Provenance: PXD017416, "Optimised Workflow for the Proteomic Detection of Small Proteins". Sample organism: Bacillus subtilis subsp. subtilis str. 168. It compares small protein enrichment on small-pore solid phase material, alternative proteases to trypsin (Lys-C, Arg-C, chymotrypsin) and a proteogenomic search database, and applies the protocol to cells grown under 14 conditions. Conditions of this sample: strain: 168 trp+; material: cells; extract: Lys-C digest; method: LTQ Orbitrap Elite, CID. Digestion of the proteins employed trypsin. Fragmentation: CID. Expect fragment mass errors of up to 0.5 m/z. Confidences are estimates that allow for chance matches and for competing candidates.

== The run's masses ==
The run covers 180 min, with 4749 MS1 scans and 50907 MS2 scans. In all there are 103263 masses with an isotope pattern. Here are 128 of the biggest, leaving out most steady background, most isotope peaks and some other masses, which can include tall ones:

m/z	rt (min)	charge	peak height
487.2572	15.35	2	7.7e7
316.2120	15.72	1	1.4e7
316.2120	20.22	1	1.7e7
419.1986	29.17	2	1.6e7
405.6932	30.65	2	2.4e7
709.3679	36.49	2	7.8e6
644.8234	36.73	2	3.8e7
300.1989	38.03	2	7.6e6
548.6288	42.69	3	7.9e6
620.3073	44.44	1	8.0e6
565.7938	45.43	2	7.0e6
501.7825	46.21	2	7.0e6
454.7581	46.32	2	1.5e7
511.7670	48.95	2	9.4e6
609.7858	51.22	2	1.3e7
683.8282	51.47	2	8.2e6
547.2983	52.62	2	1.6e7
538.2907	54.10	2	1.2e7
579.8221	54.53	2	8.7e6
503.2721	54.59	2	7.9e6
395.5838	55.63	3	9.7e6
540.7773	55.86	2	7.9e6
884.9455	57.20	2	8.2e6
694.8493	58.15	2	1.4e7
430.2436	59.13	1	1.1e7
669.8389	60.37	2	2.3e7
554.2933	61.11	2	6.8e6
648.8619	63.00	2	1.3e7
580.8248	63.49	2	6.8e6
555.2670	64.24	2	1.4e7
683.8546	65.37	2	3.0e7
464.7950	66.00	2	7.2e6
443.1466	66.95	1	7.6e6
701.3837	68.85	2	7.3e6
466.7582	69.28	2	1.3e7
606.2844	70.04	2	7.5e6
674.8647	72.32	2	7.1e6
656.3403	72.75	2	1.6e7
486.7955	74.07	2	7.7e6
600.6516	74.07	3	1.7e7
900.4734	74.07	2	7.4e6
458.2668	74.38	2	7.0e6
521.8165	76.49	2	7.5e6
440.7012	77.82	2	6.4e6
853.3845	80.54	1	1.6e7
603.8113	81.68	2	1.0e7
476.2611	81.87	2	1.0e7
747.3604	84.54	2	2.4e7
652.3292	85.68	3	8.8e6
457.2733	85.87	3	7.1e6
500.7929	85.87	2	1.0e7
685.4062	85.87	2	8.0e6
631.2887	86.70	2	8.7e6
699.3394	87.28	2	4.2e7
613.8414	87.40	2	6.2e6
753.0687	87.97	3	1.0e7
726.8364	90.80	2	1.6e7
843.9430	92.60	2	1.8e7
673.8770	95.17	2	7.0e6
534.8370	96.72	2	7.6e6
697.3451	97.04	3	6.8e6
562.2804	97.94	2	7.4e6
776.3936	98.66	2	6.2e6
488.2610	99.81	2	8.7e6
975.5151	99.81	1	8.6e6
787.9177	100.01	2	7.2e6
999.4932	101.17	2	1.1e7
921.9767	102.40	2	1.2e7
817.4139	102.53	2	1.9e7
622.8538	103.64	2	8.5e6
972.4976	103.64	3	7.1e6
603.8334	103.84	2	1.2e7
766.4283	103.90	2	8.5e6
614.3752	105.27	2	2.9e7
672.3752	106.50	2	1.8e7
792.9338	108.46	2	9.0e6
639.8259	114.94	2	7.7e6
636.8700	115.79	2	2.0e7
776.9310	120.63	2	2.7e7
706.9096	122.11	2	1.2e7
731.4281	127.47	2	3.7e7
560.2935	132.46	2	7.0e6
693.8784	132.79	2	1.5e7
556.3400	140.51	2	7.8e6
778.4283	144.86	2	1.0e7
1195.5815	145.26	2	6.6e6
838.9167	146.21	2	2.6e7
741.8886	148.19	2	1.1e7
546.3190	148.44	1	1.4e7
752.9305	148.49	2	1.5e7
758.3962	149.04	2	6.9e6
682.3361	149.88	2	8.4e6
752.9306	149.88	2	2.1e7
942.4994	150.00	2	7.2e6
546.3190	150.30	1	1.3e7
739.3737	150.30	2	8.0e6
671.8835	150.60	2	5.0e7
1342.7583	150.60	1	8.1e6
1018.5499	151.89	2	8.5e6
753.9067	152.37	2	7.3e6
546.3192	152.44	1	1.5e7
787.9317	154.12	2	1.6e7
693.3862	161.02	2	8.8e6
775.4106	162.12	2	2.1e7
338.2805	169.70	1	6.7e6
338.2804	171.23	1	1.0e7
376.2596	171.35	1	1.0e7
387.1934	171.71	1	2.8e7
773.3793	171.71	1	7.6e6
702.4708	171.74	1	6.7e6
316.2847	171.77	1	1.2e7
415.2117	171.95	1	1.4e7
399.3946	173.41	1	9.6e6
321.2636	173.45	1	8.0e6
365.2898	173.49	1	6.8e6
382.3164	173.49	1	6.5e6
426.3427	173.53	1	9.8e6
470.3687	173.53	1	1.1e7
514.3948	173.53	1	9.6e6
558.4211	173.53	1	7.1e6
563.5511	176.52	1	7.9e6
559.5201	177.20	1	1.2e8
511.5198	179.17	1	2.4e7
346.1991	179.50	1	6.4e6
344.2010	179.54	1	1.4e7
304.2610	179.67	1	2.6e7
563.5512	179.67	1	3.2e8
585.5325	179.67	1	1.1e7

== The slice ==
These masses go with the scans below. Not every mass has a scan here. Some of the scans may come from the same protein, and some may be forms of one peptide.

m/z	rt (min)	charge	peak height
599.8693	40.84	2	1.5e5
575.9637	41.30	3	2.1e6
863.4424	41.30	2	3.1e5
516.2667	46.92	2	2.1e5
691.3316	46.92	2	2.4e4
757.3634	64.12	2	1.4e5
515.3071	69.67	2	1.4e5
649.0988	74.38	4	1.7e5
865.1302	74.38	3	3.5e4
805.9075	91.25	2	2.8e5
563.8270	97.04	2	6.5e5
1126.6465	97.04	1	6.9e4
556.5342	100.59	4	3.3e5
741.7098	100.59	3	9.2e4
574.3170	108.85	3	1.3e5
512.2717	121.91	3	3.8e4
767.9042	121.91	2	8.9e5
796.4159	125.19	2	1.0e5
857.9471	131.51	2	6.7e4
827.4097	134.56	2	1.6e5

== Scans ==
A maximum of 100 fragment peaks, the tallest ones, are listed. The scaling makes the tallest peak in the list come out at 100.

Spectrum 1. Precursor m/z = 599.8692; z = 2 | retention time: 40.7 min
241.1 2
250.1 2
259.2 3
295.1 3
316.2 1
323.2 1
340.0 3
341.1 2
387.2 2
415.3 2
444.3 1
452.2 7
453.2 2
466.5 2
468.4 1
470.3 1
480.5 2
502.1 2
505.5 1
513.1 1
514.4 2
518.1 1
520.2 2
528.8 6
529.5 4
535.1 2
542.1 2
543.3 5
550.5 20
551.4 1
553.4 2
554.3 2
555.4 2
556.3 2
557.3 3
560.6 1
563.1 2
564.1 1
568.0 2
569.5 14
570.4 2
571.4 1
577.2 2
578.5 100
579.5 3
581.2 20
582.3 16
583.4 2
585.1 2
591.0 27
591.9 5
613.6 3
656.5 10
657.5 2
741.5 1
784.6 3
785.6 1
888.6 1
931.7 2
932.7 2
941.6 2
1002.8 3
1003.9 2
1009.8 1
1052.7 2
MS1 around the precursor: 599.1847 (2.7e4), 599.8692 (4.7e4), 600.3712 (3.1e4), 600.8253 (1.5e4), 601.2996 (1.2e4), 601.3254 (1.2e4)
Hits:
1. VPAFKPGK(carb)ALK, 70%
2. VPAFKPGKALK(carb), 15%
3. another sequence or form, 15%
The fragments leave the site open.
Protein: DNA-binding protein HU 1 (hbs, P08821)
Annotation (best match): {"387.2": "a4", "543.3": "b5", "550.5": "y10²⁺", "591.0": "prec-H2O²⁺", "656.5": "y6", "657.5": "y6 M+1", "784.6": "y7", "785.6": "y7 M+1", "931.7": "y8", "932.7": "y8 M+1", "1002.8": "y9", "1003.9": "y9 M+1"}

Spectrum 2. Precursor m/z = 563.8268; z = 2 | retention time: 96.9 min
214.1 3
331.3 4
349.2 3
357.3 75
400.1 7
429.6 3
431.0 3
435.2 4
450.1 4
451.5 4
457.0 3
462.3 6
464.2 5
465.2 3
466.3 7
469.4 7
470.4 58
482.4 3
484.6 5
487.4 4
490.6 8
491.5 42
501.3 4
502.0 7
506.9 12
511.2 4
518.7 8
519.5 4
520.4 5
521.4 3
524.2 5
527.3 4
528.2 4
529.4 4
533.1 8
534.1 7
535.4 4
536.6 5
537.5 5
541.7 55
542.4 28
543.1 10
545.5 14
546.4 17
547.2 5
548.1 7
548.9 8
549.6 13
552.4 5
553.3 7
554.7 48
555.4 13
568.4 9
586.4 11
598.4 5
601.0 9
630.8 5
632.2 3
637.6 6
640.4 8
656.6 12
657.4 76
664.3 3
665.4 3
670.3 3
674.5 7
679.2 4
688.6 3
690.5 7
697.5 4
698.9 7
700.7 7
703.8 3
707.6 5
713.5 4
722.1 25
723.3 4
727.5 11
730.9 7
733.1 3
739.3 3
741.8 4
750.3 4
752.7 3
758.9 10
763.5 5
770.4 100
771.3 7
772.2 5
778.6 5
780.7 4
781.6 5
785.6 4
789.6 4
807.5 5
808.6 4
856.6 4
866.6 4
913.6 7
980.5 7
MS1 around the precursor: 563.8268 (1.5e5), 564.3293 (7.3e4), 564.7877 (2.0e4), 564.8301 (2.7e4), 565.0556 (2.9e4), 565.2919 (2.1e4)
Hits:
1. (carb)-AVGESVAIPLK, 90%
Protein: UDP-glucose 4-epimerase (galE, P55180)
Annotation: {"214.1": "b2", "357.3": "y3", "470.4": "y4", "487.4": "b5", "506.9": "y10²⁺", "554.7": "prec-H2O²⁺", "568.4": "b6-H2O", "586.4": "b6", "640.4": "y6 or b7-NH3", "657.4": "b7", "727.5": "y7", "770.4": "b8", "771.3": "b8 M+1", "856.6": "y8", "913.6": "y9", "980.5": "b10"}

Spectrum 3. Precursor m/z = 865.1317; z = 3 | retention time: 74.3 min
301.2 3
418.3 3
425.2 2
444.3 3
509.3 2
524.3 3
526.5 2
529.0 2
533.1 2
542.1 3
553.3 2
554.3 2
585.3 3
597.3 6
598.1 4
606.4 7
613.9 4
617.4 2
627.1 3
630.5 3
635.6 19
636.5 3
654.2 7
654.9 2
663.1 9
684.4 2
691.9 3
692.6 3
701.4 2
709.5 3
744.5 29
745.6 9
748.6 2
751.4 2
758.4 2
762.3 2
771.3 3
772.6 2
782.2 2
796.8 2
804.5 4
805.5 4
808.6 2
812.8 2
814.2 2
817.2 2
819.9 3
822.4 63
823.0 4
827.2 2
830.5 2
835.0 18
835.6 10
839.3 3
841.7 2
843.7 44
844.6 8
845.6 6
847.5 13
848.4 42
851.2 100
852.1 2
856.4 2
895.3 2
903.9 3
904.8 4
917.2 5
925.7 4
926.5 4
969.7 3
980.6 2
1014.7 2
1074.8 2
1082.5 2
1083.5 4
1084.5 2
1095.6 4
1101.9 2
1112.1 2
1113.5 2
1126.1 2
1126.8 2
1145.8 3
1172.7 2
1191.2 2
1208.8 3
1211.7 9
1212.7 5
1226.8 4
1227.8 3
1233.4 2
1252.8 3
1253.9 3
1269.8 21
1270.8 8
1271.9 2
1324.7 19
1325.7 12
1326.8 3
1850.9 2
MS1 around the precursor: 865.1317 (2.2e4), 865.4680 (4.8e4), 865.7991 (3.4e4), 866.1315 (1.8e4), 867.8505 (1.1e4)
Hits:
1. GRNPQTGEEIEIPASK(carb)VPAFKPGK, 90%
Protein: DNA-binding protein HU 1 (hbs, P08821)
Annotation: {"301.2": "y3", "553.3": "b5", "606.4": "b11²⁺", "630.5": "y6-NH3", "635.6": "y12²⁺", "663.1": "b12²⁺", "691.9": "y13²⁺", "744.5": "y7", "745.6": "y7 M+1", "822.4": "b8-H2O", "843.7": "y8", "844.6": "y8 M+1", "925.7": "b17²⁺", "1014.7": "y9", "1172.7": "y11", "1211.7": "b11", "1212.7": "b11 M+1", "1269.8": "y12", "1270.8": "y12 M+1", "1324.7": "b12", "1325.7": "b12 M+1"}

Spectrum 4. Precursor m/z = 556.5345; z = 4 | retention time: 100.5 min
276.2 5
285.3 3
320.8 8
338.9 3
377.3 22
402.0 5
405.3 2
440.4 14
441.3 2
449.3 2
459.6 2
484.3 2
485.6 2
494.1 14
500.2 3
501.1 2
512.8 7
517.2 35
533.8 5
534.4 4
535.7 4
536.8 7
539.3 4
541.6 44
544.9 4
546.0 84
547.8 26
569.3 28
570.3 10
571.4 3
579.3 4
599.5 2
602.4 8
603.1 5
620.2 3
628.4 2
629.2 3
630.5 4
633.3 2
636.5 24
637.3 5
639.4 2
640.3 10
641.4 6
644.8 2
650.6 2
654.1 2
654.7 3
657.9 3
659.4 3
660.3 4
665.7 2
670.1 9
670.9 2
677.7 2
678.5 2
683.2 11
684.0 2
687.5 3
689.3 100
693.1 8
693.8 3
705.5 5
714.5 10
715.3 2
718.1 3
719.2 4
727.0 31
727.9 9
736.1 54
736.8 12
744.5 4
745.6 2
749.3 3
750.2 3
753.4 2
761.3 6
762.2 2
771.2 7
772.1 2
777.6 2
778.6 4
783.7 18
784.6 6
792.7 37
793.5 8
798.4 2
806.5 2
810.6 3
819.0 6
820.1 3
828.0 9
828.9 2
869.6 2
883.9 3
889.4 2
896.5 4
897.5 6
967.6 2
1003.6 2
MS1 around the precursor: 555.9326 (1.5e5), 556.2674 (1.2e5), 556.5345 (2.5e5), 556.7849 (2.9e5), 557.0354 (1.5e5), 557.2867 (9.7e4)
Hits:
1. (carb)-DGTGVRDYIHVVDLAEGHVK, 70%
2. another sequence or form, 30%
Protein: UDP-glucose 4-epimerase (galE, P55180), if the peptide is right
Annotation: {"320.8": "y6²⁺", "377.3": "y7²⁺", "440.4": "y4", "441.3": "y4 M+1", "494.1": "y13³⁺", "569.3": "y5", "570.3": "y5 M+1", "602.4": "y11²⁺", "636.5": "y17³⁺", "640.3": "y6", "670.1": "y18³⁺ or b12-NH3²⁺", "689.3": "y19³⁺", "727.0": "b13-H2O²⁺", "736.1": "b13²⁺", "744.5": "b7", "745.6": "b7 M+1", "753.4": "y7", "783.7": "b14-H2O²⁺", "792.7": "b14²⁺", "828.0": "b15²⁺", "967.6": "y9"}

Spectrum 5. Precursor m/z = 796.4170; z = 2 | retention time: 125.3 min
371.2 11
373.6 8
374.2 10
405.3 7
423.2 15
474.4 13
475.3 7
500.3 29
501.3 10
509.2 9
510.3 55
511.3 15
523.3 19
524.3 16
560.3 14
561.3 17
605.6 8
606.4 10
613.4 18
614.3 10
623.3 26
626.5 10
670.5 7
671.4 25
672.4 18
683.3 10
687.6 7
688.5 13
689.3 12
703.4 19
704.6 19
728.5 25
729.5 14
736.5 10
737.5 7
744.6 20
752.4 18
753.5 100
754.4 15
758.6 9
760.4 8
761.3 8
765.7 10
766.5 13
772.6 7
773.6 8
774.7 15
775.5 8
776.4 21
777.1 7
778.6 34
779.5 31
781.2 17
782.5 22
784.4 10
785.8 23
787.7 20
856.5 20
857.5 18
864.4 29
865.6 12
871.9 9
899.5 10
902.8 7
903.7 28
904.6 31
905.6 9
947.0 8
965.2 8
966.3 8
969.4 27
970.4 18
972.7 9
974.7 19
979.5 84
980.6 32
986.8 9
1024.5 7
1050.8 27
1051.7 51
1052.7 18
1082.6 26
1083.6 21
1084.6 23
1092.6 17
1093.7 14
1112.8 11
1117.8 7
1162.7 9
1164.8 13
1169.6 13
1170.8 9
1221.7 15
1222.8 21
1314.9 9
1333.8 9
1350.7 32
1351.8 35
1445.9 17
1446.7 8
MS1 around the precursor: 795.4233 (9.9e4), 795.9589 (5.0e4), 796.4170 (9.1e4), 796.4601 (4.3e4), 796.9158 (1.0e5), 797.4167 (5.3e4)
Hits:
1. (cam)-ALEEIDAGLLSFEK, 75%
2. another sequence or form, 25%
Protein: DNA-directed RNA polymerase subunit omega (rpoZ, O35011), if the peptide is right
Annotation: {"371.2": "b3", "405.3": "y3-H2O", "423.2": "y3", "500.3": "b4", "501.3": "b4 M+1", "510.3": "y4", "511.3": "y4 M+1", "613.4": "b5", "623.3": "y5", "728.5": "b6", "729.5": "b6 M+1", "736.5": "y6", "776.4": "y7-NH3", "856.5": "b8", "864.4": "y8", "865.6": "y8 M+1", "969.4": "b9", "970.4": "b9 M+1", "979.5": "y9", "980.6": "y9 M+1", "1082.6": "b10", "1083.6": "b10 M+1", "1092.6": "y10", "1093.7": "y10 M+1", "1169.6": "b11", "1170.8": "b11 M+1", "1221.7": "y11", "1350.7": "y12"}

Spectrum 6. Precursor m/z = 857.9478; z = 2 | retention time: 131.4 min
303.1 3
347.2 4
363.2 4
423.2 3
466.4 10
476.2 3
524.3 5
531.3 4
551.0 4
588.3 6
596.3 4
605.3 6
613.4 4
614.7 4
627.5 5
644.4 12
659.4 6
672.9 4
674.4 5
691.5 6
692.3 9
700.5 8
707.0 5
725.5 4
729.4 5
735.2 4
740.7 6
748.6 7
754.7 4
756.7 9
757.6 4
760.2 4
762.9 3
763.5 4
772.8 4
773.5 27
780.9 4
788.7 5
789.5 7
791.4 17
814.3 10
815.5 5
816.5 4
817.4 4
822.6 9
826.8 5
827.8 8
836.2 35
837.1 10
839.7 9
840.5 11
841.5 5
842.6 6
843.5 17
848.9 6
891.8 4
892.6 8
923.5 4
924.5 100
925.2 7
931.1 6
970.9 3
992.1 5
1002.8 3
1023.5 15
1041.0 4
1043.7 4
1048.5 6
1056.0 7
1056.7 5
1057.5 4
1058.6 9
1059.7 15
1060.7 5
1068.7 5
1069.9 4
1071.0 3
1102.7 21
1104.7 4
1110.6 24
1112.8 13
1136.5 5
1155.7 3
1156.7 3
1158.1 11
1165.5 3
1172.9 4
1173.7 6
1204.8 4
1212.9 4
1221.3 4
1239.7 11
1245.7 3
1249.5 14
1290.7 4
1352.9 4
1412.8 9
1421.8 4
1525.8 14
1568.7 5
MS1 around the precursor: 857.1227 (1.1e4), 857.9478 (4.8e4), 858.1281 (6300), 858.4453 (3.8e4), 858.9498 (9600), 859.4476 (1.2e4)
Hits:
1. AYQIESVPC(cam)FLLFK, 99%
Protein: Thioredoxin-like protein YusE (yusE, O32171)
Annotation: {"363.2": "b3", "476.2": "b4", "588.3": "b5-NH3", "605.3": "b5", "692.3": "b6", "773.5": "b7-H2O", "791.4": "b7", "822.6": "y13²⁺", "924.5": "y7", "1023.5": "y8", "1048.5": "b9", "1110.6": "y9", "1239.7": "y10", "1290.7": "b11-H2O", "1421.8": "b12", "1568.7": "b13"}

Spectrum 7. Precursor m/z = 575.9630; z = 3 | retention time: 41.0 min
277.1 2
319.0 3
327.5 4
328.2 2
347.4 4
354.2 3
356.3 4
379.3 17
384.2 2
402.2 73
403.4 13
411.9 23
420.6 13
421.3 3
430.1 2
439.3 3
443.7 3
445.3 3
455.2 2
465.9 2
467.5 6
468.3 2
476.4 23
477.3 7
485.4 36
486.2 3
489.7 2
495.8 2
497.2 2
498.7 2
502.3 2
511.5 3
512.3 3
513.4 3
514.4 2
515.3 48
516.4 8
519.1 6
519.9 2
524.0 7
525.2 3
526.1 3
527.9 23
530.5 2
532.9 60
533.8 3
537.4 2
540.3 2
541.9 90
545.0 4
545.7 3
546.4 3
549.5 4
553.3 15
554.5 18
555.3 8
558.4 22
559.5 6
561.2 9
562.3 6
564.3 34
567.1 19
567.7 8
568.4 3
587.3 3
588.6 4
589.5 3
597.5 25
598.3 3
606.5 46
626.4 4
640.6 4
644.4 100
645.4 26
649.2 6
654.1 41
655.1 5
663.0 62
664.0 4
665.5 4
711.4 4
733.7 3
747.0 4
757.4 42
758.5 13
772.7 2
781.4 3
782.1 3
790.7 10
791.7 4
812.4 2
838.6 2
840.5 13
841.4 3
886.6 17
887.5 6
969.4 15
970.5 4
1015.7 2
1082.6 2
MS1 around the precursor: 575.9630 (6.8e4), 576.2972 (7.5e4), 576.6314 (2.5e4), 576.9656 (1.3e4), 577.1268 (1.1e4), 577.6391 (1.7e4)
Against scan 3, this peptide measures about 867.51 Da lighter. The peaks in common include that scan's b5, b11²⁺ and b12²⁺. Moved by the same mass: that scan's y12 to 402.2 (y4 here).
Hits:
1. GRNPQTGEEIEIPASK, 99%
Protein: DNA-binding protein HU 1 (hbs, P08821)
Annotation: {"328.2": "b3", "379.3": "y7²⁺", "384.2": "y4-H2O", "402.2": "y4", "403.4": "y4 M+1", "411.9": "b8-H2O²⁺", "420.6": "b8²⁺", "476.4": "b9-H2O²⁺", "485.4": "b9²⁺", "515.3": "y5", "516.4": "y5 M+1", "527.9": "y10-H2O²⁺", "532.9": "b10-H2O²⁺", "541.9": "b10²⁺", "553.3": "b5", "587.3": "y11²⁺", "597.5": "b11-H2O²⁺", "606.5": "b11²⁺", "644.4": "y6", "645.4": "y6 M+1", "663.0": "b12²⁺", "757.4": "y7", "758.5": "y7 M+1", "790.7": "b15²⁺", "840.5": "b8", "841.4": "b8 M+1", "886.6": "y8", "887.5": "y8 M+1", "969.4": "b9", "970.5": "b9 M+1"}

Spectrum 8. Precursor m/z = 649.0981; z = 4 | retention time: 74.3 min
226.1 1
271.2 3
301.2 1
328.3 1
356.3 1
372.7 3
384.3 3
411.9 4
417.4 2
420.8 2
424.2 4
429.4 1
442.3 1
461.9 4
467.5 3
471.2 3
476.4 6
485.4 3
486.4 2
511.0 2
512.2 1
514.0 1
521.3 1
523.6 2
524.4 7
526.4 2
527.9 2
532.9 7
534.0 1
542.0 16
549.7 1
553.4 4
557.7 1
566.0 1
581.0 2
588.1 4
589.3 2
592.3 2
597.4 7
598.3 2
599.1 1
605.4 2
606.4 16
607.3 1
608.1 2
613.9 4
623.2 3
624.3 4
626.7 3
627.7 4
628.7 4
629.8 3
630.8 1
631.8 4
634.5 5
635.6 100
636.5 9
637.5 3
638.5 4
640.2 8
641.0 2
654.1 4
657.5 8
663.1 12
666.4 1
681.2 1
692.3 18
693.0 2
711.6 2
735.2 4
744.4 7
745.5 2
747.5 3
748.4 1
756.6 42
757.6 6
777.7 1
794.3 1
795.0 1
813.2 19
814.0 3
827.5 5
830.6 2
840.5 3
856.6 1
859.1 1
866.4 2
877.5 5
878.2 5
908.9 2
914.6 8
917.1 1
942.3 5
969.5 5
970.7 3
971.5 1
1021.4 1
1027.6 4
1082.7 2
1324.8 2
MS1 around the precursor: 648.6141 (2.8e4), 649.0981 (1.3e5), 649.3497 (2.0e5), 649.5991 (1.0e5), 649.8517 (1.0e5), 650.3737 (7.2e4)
Hits: unassigned

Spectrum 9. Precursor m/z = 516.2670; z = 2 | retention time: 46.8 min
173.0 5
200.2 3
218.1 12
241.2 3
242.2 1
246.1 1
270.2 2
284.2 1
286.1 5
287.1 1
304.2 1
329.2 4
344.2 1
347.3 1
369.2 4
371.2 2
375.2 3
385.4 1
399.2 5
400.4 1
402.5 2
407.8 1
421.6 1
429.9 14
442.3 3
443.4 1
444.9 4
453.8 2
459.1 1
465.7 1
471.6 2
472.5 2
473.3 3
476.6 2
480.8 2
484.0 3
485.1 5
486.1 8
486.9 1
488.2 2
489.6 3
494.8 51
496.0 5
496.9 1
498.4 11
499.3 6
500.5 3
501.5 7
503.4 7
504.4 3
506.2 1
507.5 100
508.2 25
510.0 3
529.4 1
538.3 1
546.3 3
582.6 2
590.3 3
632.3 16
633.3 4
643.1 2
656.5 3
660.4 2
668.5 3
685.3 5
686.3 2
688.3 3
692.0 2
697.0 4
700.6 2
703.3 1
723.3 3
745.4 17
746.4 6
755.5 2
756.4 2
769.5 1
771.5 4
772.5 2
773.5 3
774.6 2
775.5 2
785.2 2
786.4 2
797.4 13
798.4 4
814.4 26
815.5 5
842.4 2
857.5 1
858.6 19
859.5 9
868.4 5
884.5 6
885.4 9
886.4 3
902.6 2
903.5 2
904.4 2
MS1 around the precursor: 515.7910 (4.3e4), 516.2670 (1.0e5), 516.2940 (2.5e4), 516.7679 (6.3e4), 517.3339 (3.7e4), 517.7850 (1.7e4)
Hits:
1. (carb)-RELGWEAK, 30%
2. another sequence or form, 70%
Protein: UDP-glucose 4-epimerase (galE, P55180), if the peptide is right
Annotation: {"218.1": "y2", "442.3": "b3", "443.4": "b3 M+1", "507.5": "prec-H2O²⁺", "508.2": "prec-NH3²⁺", "590.3": "y5", "685.3": "b5", "686.3": "b5 M+1", "797.4": "b6-NH3", "798.4": "b6-NH3 M+1", "814.4": "b6", "868.4": "b7-NH3", "885.4": "b7", "886.4": "b7 M+1"}

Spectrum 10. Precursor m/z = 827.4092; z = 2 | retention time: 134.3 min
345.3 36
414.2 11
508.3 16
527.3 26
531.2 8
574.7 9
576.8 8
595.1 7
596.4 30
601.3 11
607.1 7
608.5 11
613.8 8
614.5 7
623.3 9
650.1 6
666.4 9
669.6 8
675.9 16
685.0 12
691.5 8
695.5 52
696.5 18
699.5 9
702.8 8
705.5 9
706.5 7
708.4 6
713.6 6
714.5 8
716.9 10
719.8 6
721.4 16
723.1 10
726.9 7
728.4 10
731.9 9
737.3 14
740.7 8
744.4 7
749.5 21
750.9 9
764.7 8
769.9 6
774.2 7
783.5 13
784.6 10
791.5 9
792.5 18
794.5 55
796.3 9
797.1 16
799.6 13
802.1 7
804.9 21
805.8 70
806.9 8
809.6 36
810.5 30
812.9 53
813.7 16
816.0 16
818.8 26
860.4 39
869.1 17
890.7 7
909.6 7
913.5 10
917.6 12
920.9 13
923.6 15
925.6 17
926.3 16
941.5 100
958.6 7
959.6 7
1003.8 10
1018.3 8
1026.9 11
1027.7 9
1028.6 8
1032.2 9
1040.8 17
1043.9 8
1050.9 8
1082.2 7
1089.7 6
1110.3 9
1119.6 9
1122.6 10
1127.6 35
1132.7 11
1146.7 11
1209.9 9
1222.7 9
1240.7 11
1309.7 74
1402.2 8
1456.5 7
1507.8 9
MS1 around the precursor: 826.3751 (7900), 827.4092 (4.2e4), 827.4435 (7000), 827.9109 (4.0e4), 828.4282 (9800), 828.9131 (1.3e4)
Hits:
1. (carb)-LEQLSVFGNDYPTK, 90%
Protein: UDP-glucose 4-epimerase (galE, P55180)
Annotation: {"345.3": "y3", "414.2": "b3", "508.3": "y4", "527.3": "b4", "596.4": "b5-H2O", "614.5": "b5", "623.3": "y5", "685.0": "y12²⁺", "695.5": "b6-H2O", "696.5": "b6-H2O M+1", "713.6": "b6", "737.3": "y6", "749.5": "y13²⁺", "794.5": "y7", "860.4": "b7", "917.6": "b8", "941.5": "y8", "1127.6": "y10", "1146.7": "b10", "1222.7": "y11-H2O", "1240.7": "y11", "1309.7": "b11", "1507.8": "b13"}

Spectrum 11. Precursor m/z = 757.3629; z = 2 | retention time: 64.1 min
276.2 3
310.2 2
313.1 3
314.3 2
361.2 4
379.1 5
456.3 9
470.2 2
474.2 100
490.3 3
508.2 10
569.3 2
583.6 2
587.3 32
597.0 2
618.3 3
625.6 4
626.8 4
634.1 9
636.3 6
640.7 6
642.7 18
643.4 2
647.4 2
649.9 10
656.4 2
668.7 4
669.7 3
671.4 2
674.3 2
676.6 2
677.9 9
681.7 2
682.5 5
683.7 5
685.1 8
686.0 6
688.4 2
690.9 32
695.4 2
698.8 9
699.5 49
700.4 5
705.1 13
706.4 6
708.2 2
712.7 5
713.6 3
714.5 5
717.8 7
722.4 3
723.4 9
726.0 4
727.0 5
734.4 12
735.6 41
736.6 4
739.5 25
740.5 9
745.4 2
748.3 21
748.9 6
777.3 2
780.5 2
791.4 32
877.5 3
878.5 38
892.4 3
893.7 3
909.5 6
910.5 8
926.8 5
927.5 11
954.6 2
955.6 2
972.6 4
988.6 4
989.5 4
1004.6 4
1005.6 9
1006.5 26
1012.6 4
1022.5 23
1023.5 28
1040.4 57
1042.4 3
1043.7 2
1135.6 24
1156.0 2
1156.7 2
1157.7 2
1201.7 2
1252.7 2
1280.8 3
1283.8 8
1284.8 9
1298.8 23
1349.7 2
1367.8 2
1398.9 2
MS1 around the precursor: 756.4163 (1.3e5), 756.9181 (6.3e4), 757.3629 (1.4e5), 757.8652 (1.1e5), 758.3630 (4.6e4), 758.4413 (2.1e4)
Hits:
1. NTYEQSGFLPTEK, 99%
Protein: Probable nitrate reductase molybdenum cofactor assembly chaperone NarJ (narJ, P42178)
Annotation: {"276.2": "y2", "361.2": "b3-H2O", "379.1": "b3", "456.3": "y4-H2O", "474.2": "y4", "490.3": "b4-H2O", "508.2": "b4", "587.3": "y5", "618.3": "b5-H2O", "636.3": "b5", "649.9": "y11²⁺", "723.4": "b6", "734.4": "y6", "748.3": "prec-H2O²⁺", "780.5": "b7", "791.4": "y7", "878.5": "y8", "909.5": "b8-H2O", "927.5": "b8", "988.6": "y9-H2O", "1006.5": "y9", "1022.5": "b9-H2O", "1023.5": "b9-NH3", "1040.4": "b9", "1135.6": "y10", "1298.8": "y11", "1349.7": "b12-H2O"}

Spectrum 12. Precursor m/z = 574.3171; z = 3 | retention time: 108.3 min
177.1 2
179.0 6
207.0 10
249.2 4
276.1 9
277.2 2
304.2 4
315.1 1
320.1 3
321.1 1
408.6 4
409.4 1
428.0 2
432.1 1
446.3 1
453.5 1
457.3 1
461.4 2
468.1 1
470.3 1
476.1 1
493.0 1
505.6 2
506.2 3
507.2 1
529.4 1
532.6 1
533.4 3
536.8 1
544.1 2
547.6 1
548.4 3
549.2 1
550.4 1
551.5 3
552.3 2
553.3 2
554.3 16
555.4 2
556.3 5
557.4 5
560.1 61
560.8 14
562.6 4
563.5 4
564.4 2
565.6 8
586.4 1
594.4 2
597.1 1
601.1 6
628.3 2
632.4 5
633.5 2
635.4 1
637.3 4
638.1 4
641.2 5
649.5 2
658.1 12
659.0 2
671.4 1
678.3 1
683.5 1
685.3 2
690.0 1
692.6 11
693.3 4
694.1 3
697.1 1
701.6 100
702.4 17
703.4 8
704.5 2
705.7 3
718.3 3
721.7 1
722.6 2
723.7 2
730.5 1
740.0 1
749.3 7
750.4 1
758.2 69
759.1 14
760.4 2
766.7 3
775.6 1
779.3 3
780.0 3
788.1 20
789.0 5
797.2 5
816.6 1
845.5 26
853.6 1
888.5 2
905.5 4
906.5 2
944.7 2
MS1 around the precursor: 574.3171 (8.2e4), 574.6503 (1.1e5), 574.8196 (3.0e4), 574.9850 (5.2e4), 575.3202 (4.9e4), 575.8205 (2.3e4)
Hits:
1. (carb)-YLSNVRELASRLEK, 85%
2. another sequence or form, 15%
Protein: Probable nitrate reductase molybdenum cofactor assembly chaperone NarJ (narJ, P42178)
Annotation: {"179.0": "a1", "207.0": "b1", "276.1": "y2", "320.1": "b2", "551.5": "y9²⁺", "601.1": "y10²⁺", "632.4": "y5", "633.5": "y5 M+1", "658.1": "y11²⁺ or b11-H2O²⁺", "692.6": "y12-H2O²⁺", "701.6": "y12²⁺", "758.2": "y13²⁺", "788.1": "b13²⁺", "905.5": "b7", "906.5": "b7 M+1"}

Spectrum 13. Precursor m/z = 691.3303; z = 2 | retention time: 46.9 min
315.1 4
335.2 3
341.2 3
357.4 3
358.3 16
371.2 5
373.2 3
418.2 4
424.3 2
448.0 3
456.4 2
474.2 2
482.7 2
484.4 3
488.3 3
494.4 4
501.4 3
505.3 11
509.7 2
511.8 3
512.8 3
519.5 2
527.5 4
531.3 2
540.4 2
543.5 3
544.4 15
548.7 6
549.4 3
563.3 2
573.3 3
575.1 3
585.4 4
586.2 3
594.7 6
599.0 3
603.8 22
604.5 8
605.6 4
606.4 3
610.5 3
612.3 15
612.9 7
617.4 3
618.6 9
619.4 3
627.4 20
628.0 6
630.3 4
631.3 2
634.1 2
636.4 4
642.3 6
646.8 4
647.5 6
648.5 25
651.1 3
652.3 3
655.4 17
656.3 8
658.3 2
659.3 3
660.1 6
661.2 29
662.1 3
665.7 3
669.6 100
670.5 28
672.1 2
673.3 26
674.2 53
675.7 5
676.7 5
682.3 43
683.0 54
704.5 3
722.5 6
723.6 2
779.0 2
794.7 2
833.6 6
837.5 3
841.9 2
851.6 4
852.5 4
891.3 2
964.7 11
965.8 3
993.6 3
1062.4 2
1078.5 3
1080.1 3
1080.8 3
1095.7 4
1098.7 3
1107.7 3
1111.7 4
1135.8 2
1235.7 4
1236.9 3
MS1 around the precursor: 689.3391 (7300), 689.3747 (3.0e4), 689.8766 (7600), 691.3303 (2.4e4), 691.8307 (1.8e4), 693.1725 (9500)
Hits:
1. (carb)-DQMIEHTISHK, 85%
2. another sequence or form, 15%
Protein: DNA-directed RNA polymerase subunit omega (rpoZ, O35011)
Annotation: {"371.2": "y3", "418.2": "b3", "484.4": "y4", "531.3": "b4", "585.4": "y5", "612.3": "y10²⁺", "618.6": "b10²⁺", "642.3": "b5-H2O", "682.3": "prec-H2O²⁺", "704.5": "y6-H2O", "722.5": "y6", "723.6": "y6 M+1", "833.6": "y7-H2O", "851.6": "y7", "964.7": "y8", "965.8": "y8 M+1", "993.6": "b8-H2O", "1098.7": "b9", "1235.7": "b10", "1236.9": "b10 M+1"}

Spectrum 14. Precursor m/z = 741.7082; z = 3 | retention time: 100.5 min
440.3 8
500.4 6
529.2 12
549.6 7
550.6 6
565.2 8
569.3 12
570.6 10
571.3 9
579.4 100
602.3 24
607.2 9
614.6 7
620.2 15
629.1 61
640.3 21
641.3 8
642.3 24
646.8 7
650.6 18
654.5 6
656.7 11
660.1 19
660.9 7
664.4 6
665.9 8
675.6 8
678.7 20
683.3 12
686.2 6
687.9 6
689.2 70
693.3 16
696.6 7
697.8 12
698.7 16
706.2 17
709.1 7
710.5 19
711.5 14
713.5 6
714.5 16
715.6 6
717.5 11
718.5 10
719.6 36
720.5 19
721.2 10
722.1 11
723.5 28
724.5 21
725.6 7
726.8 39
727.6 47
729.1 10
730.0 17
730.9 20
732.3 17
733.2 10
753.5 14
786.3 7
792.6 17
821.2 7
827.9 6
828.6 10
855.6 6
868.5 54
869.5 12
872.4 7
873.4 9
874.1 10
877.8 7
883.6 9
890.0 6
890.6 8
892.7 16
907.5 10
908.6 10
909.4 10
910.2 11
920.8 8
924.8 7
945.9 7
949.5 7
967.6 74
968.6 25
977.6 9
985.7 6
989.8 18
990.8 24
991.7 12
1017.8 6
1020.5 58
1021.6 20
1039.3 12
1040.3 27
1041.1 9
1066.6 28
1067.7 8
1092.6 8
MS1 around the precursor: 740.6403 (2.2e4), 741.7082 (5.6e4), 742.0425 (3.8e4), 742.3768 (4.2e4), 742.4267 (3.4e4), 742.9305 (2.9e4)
Hits:
1. (carb)-DGTGVRDYIHVVDLAEGHVK, 55%
2. another sequence or form, 45%
Protein: UDP-glucose 4-epimerase (galE, P55180), if the peptide is right
Annotation: {"440.3": "y4", "569.3": "y5", "579.4": "b10²⁺", "602.3": "y11²⁺", "629.1": "b11²⁺", "640.3": "y6", "641.3": "y6 M+1", "689.2": "y19³⁺", "753.5": "y7", "792.6": "b14²⁺", "827.9": "b15²⁺", "868.5": "y8", "869.5": "y8 M+1", "892.7": "b16²⁺", "949.5": "y9-H2O", "967.6": "y9", "968.6": "y9 M+1", "989.8": "b18²⁺", "1020.5": "b9", "1021.6": "b9 M+1", "1039.3": "b19²⁺", "1066.6": "y10", "1067.7": "y10 M+1"}

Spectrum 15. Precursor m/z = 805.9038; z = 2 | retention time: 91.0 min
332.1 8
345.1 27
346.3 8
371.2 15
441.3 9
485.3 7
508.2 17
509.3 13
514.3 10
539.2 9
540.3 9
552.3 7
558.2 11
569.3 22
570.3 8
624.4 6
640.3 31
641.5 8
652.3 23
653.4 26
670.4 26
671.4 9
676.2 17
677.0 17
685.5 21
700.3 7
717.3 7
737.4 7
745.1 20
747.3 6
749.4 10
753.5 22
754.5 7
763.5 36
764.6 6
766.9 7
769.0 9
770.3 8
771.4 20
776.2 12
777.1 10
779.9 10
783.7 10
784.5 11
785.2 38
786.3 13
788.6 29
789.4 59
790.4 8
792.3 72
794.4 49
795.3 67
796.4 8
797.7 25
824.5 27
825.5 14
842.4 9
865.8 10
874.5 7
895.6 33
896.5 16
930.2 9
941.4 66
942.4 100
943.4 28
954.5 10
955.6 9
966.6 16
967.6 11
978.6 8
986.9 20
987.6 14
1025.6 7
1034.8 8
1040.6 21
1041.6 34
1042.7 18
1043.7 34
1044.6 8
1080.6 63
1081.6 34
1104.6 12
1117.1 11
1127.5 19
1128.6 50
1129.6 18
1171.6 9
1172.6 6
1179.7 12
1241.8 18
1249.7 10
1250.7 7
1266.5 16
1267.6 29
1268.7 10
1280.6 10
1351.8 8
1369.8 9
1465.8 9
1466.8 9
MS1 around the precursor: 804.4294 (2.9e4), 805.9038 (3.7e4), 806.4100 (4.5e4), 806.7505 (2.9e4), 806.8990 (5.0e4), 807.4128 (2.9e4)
Against scan 10, the neutral mass is about 43.01 Da lighter. Recurring here: scan 10's y3, y4, y6, y7, y8, y10 and y13²⁺. Moved by the same mass: that scan's b3 to 371.2, b6 to 670.4, b8 to 874.5, b11 to 1266.5.
Hits:
1. LEQLSVFGNDYPTK, 99%
Protein: UDP-glucose 4-epimerase (galE, P55180)
Annotation: {"345.1": "y3", "371.2": "b3", "508.2": "y4", "652.3": "b6-H2O", "653.4": "b6-NH3", "670.4": "b6", "671.4": "b6 M+1", "737.4": "y6", "749.4": "y13²⁺", "794.4": "y7", "874.5": "b8", "941.4": "y8", "1040.6": "y9", "1127.5": "y10", "1266.5": "b11"}

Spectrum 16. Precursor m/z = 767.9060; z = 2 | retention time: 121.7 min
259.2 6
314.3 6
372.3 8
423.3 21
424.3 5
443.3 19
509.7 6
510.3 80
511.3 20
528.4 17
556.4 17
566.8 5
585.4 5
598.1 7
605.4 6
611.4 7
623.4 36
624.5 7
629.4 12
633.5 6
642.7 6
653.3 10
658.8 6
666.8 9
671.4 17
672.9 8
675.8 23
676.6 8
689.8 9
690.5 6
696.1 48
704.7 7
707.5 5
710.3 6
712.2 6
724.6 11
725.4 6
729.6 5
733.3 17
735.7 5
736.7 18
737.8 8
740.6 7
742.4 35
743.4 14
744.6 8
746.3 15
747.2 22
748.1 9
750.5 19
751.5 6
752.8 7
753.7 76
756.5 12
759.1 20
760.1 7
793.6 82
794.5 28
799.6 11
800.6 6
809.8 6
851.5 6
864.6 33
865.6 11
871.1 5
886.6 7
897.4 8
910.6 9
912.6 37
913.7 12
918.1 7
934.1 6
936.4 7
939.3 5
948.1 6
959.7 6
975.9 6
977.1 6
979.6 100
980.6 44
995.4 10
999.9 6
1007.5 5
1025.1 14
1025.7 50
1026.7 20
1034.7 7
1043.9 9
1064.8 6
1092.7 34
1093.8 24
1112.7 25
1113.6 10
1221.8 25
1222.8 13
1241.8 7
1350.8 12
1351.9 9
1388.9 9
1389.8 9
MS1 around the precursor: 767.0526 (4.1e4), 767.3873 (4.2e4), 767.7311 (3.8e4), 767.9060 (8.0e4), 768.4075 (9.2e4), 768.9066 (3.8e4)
Hits:
1. ALEEIDAGLLSFEK, 99%
Protein: DNA-directed RNA polymerase subunit omega (rpoZ, O35011)
Annotation: {"259.2": "y2-NH3", "314.3": "b3", "423.3": "y3", "424.3": "y3 M+1", "443.3": "b4", "510.3": "y4", "511.3": "y4 M+1", "528.4": "a5", "556.4": "b5", "605.4": "y5-H2O", "611.4": "y11²⁺", "623.4": "y5", "624.5": "y5 M+1", "671.4": "b6", "724.6": "b7-H2O", "725.4": "b7-H2O M+1", "736.7": "y6", "737.8": "y6 M+1", "742.4": "b7", "743.4": "b7 M+1", "759.1": "prec-H2O²⁺", "793.6": "y7", "794.5": "y7 M+1", "799.6": "b8", "800.6": "b8 M+1", "864.6": "y8", "865.6": "y8 M+1", "912.6": "b9", "913.7": "b9 M+1", "979.6": "y9", "980.6": "y9 M+1", "1025.7": "b10", "1026.7": "b10 M+1", "1092.7": "y10", "1093.8": "y10 M+1", "1112.7": "b11", "1113.6": "b11 M+1", "1221.8": "y11", "1222.8": "y11 M+1", "1241.8": "b12-H2O", "1350.8": "y12", "1351.9": "y12 M+1", "1388.9": "b13", "1389.8": "b13 M+1"}

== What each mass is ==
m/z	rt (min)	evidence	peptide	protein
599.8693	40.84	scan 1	VPAFKPGK(carb)ALK (site uncertain)	hbs
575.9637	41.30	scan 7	GRNPQTGEEIEIPASK	hbs
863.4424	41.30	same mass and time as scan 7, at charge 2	GRNPQTGEEIEIPASK	hbs
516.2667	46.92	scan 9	(carb)-RELGWEAK (only a guess)	galE, if the peptide is right
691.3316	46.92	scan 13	(carb)-DQMIEHTISHK	rpoZ
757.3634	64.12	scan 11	NTYEQSGFLPTEK	narJ
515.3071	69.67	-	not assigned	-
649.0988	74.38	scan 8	not assigned	-
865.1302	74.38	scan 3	GRNPQTGEEIEIPASK(carb)VPAFKPGK	hbs
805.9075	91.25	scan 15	LEQLSVFGNDYPTK	galE
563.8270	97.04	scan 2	(carb)-AVGESVAIPLK	galE
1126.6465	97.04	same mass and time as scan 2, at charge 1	(carb)-AVGESVAIPLK	galE
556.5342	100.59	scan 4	(carb)-DGTGVRDYIHVVDLAEGHVK (uncertain)	galE, if the peptide is right
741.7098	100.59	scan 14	(carb)-DGTGVRDYIHVVDLAEGHVK (uncertain)	galE, if the peptide is right
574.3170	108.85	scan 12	(carb)-YLSNVRELASRLEK	narJ
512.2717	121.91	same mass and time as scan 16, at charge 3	ALEEIDAGLLSFEK	rpoZ
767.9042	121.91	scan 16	ALEEIDAGLLSFEK	rpoZ
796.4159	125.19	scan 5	(cam)-ALEEIDAGLLSFEK (uncertain)	rpoZ, if the peptide is right
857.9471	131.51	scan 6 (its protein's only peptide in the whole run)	AYQIESVPC(cam)FLLFK	yusE (rests on one peptide)
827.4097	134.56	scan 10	(carb)-LEQLSVFGNDYPTK	galE

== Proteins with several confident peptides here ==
- Scans 1, 3 and 7: 3 peptides of DNA-binding protein HU 1 (hbs, P08821). These scans cover residues 60-86 of its 92 residues.
- Scans 2, 10 and 15: 2 peptides of UDP-glucose 4-epimerase (galE, P55180). These scans cover residues 85-95 and 211-224 of its 339 residues. Scans 4, 9 and 14 may belong here too.
- Scans 11 and 12: 2 peptides of Probable nitrate reductase molybdenum cofactor assembly chaperone NarJ (narJ, P42178). These scans cover residues 100-112 and 140-153 of its 184 residues.
- Scans 13 and 16: 2 peptides of DNA-directed RNA polymerase subunit omega (rpoZ, O35011). These scans cover residues 35-45 and 50-63 of its 67 residues. Scan 5 may belong here too.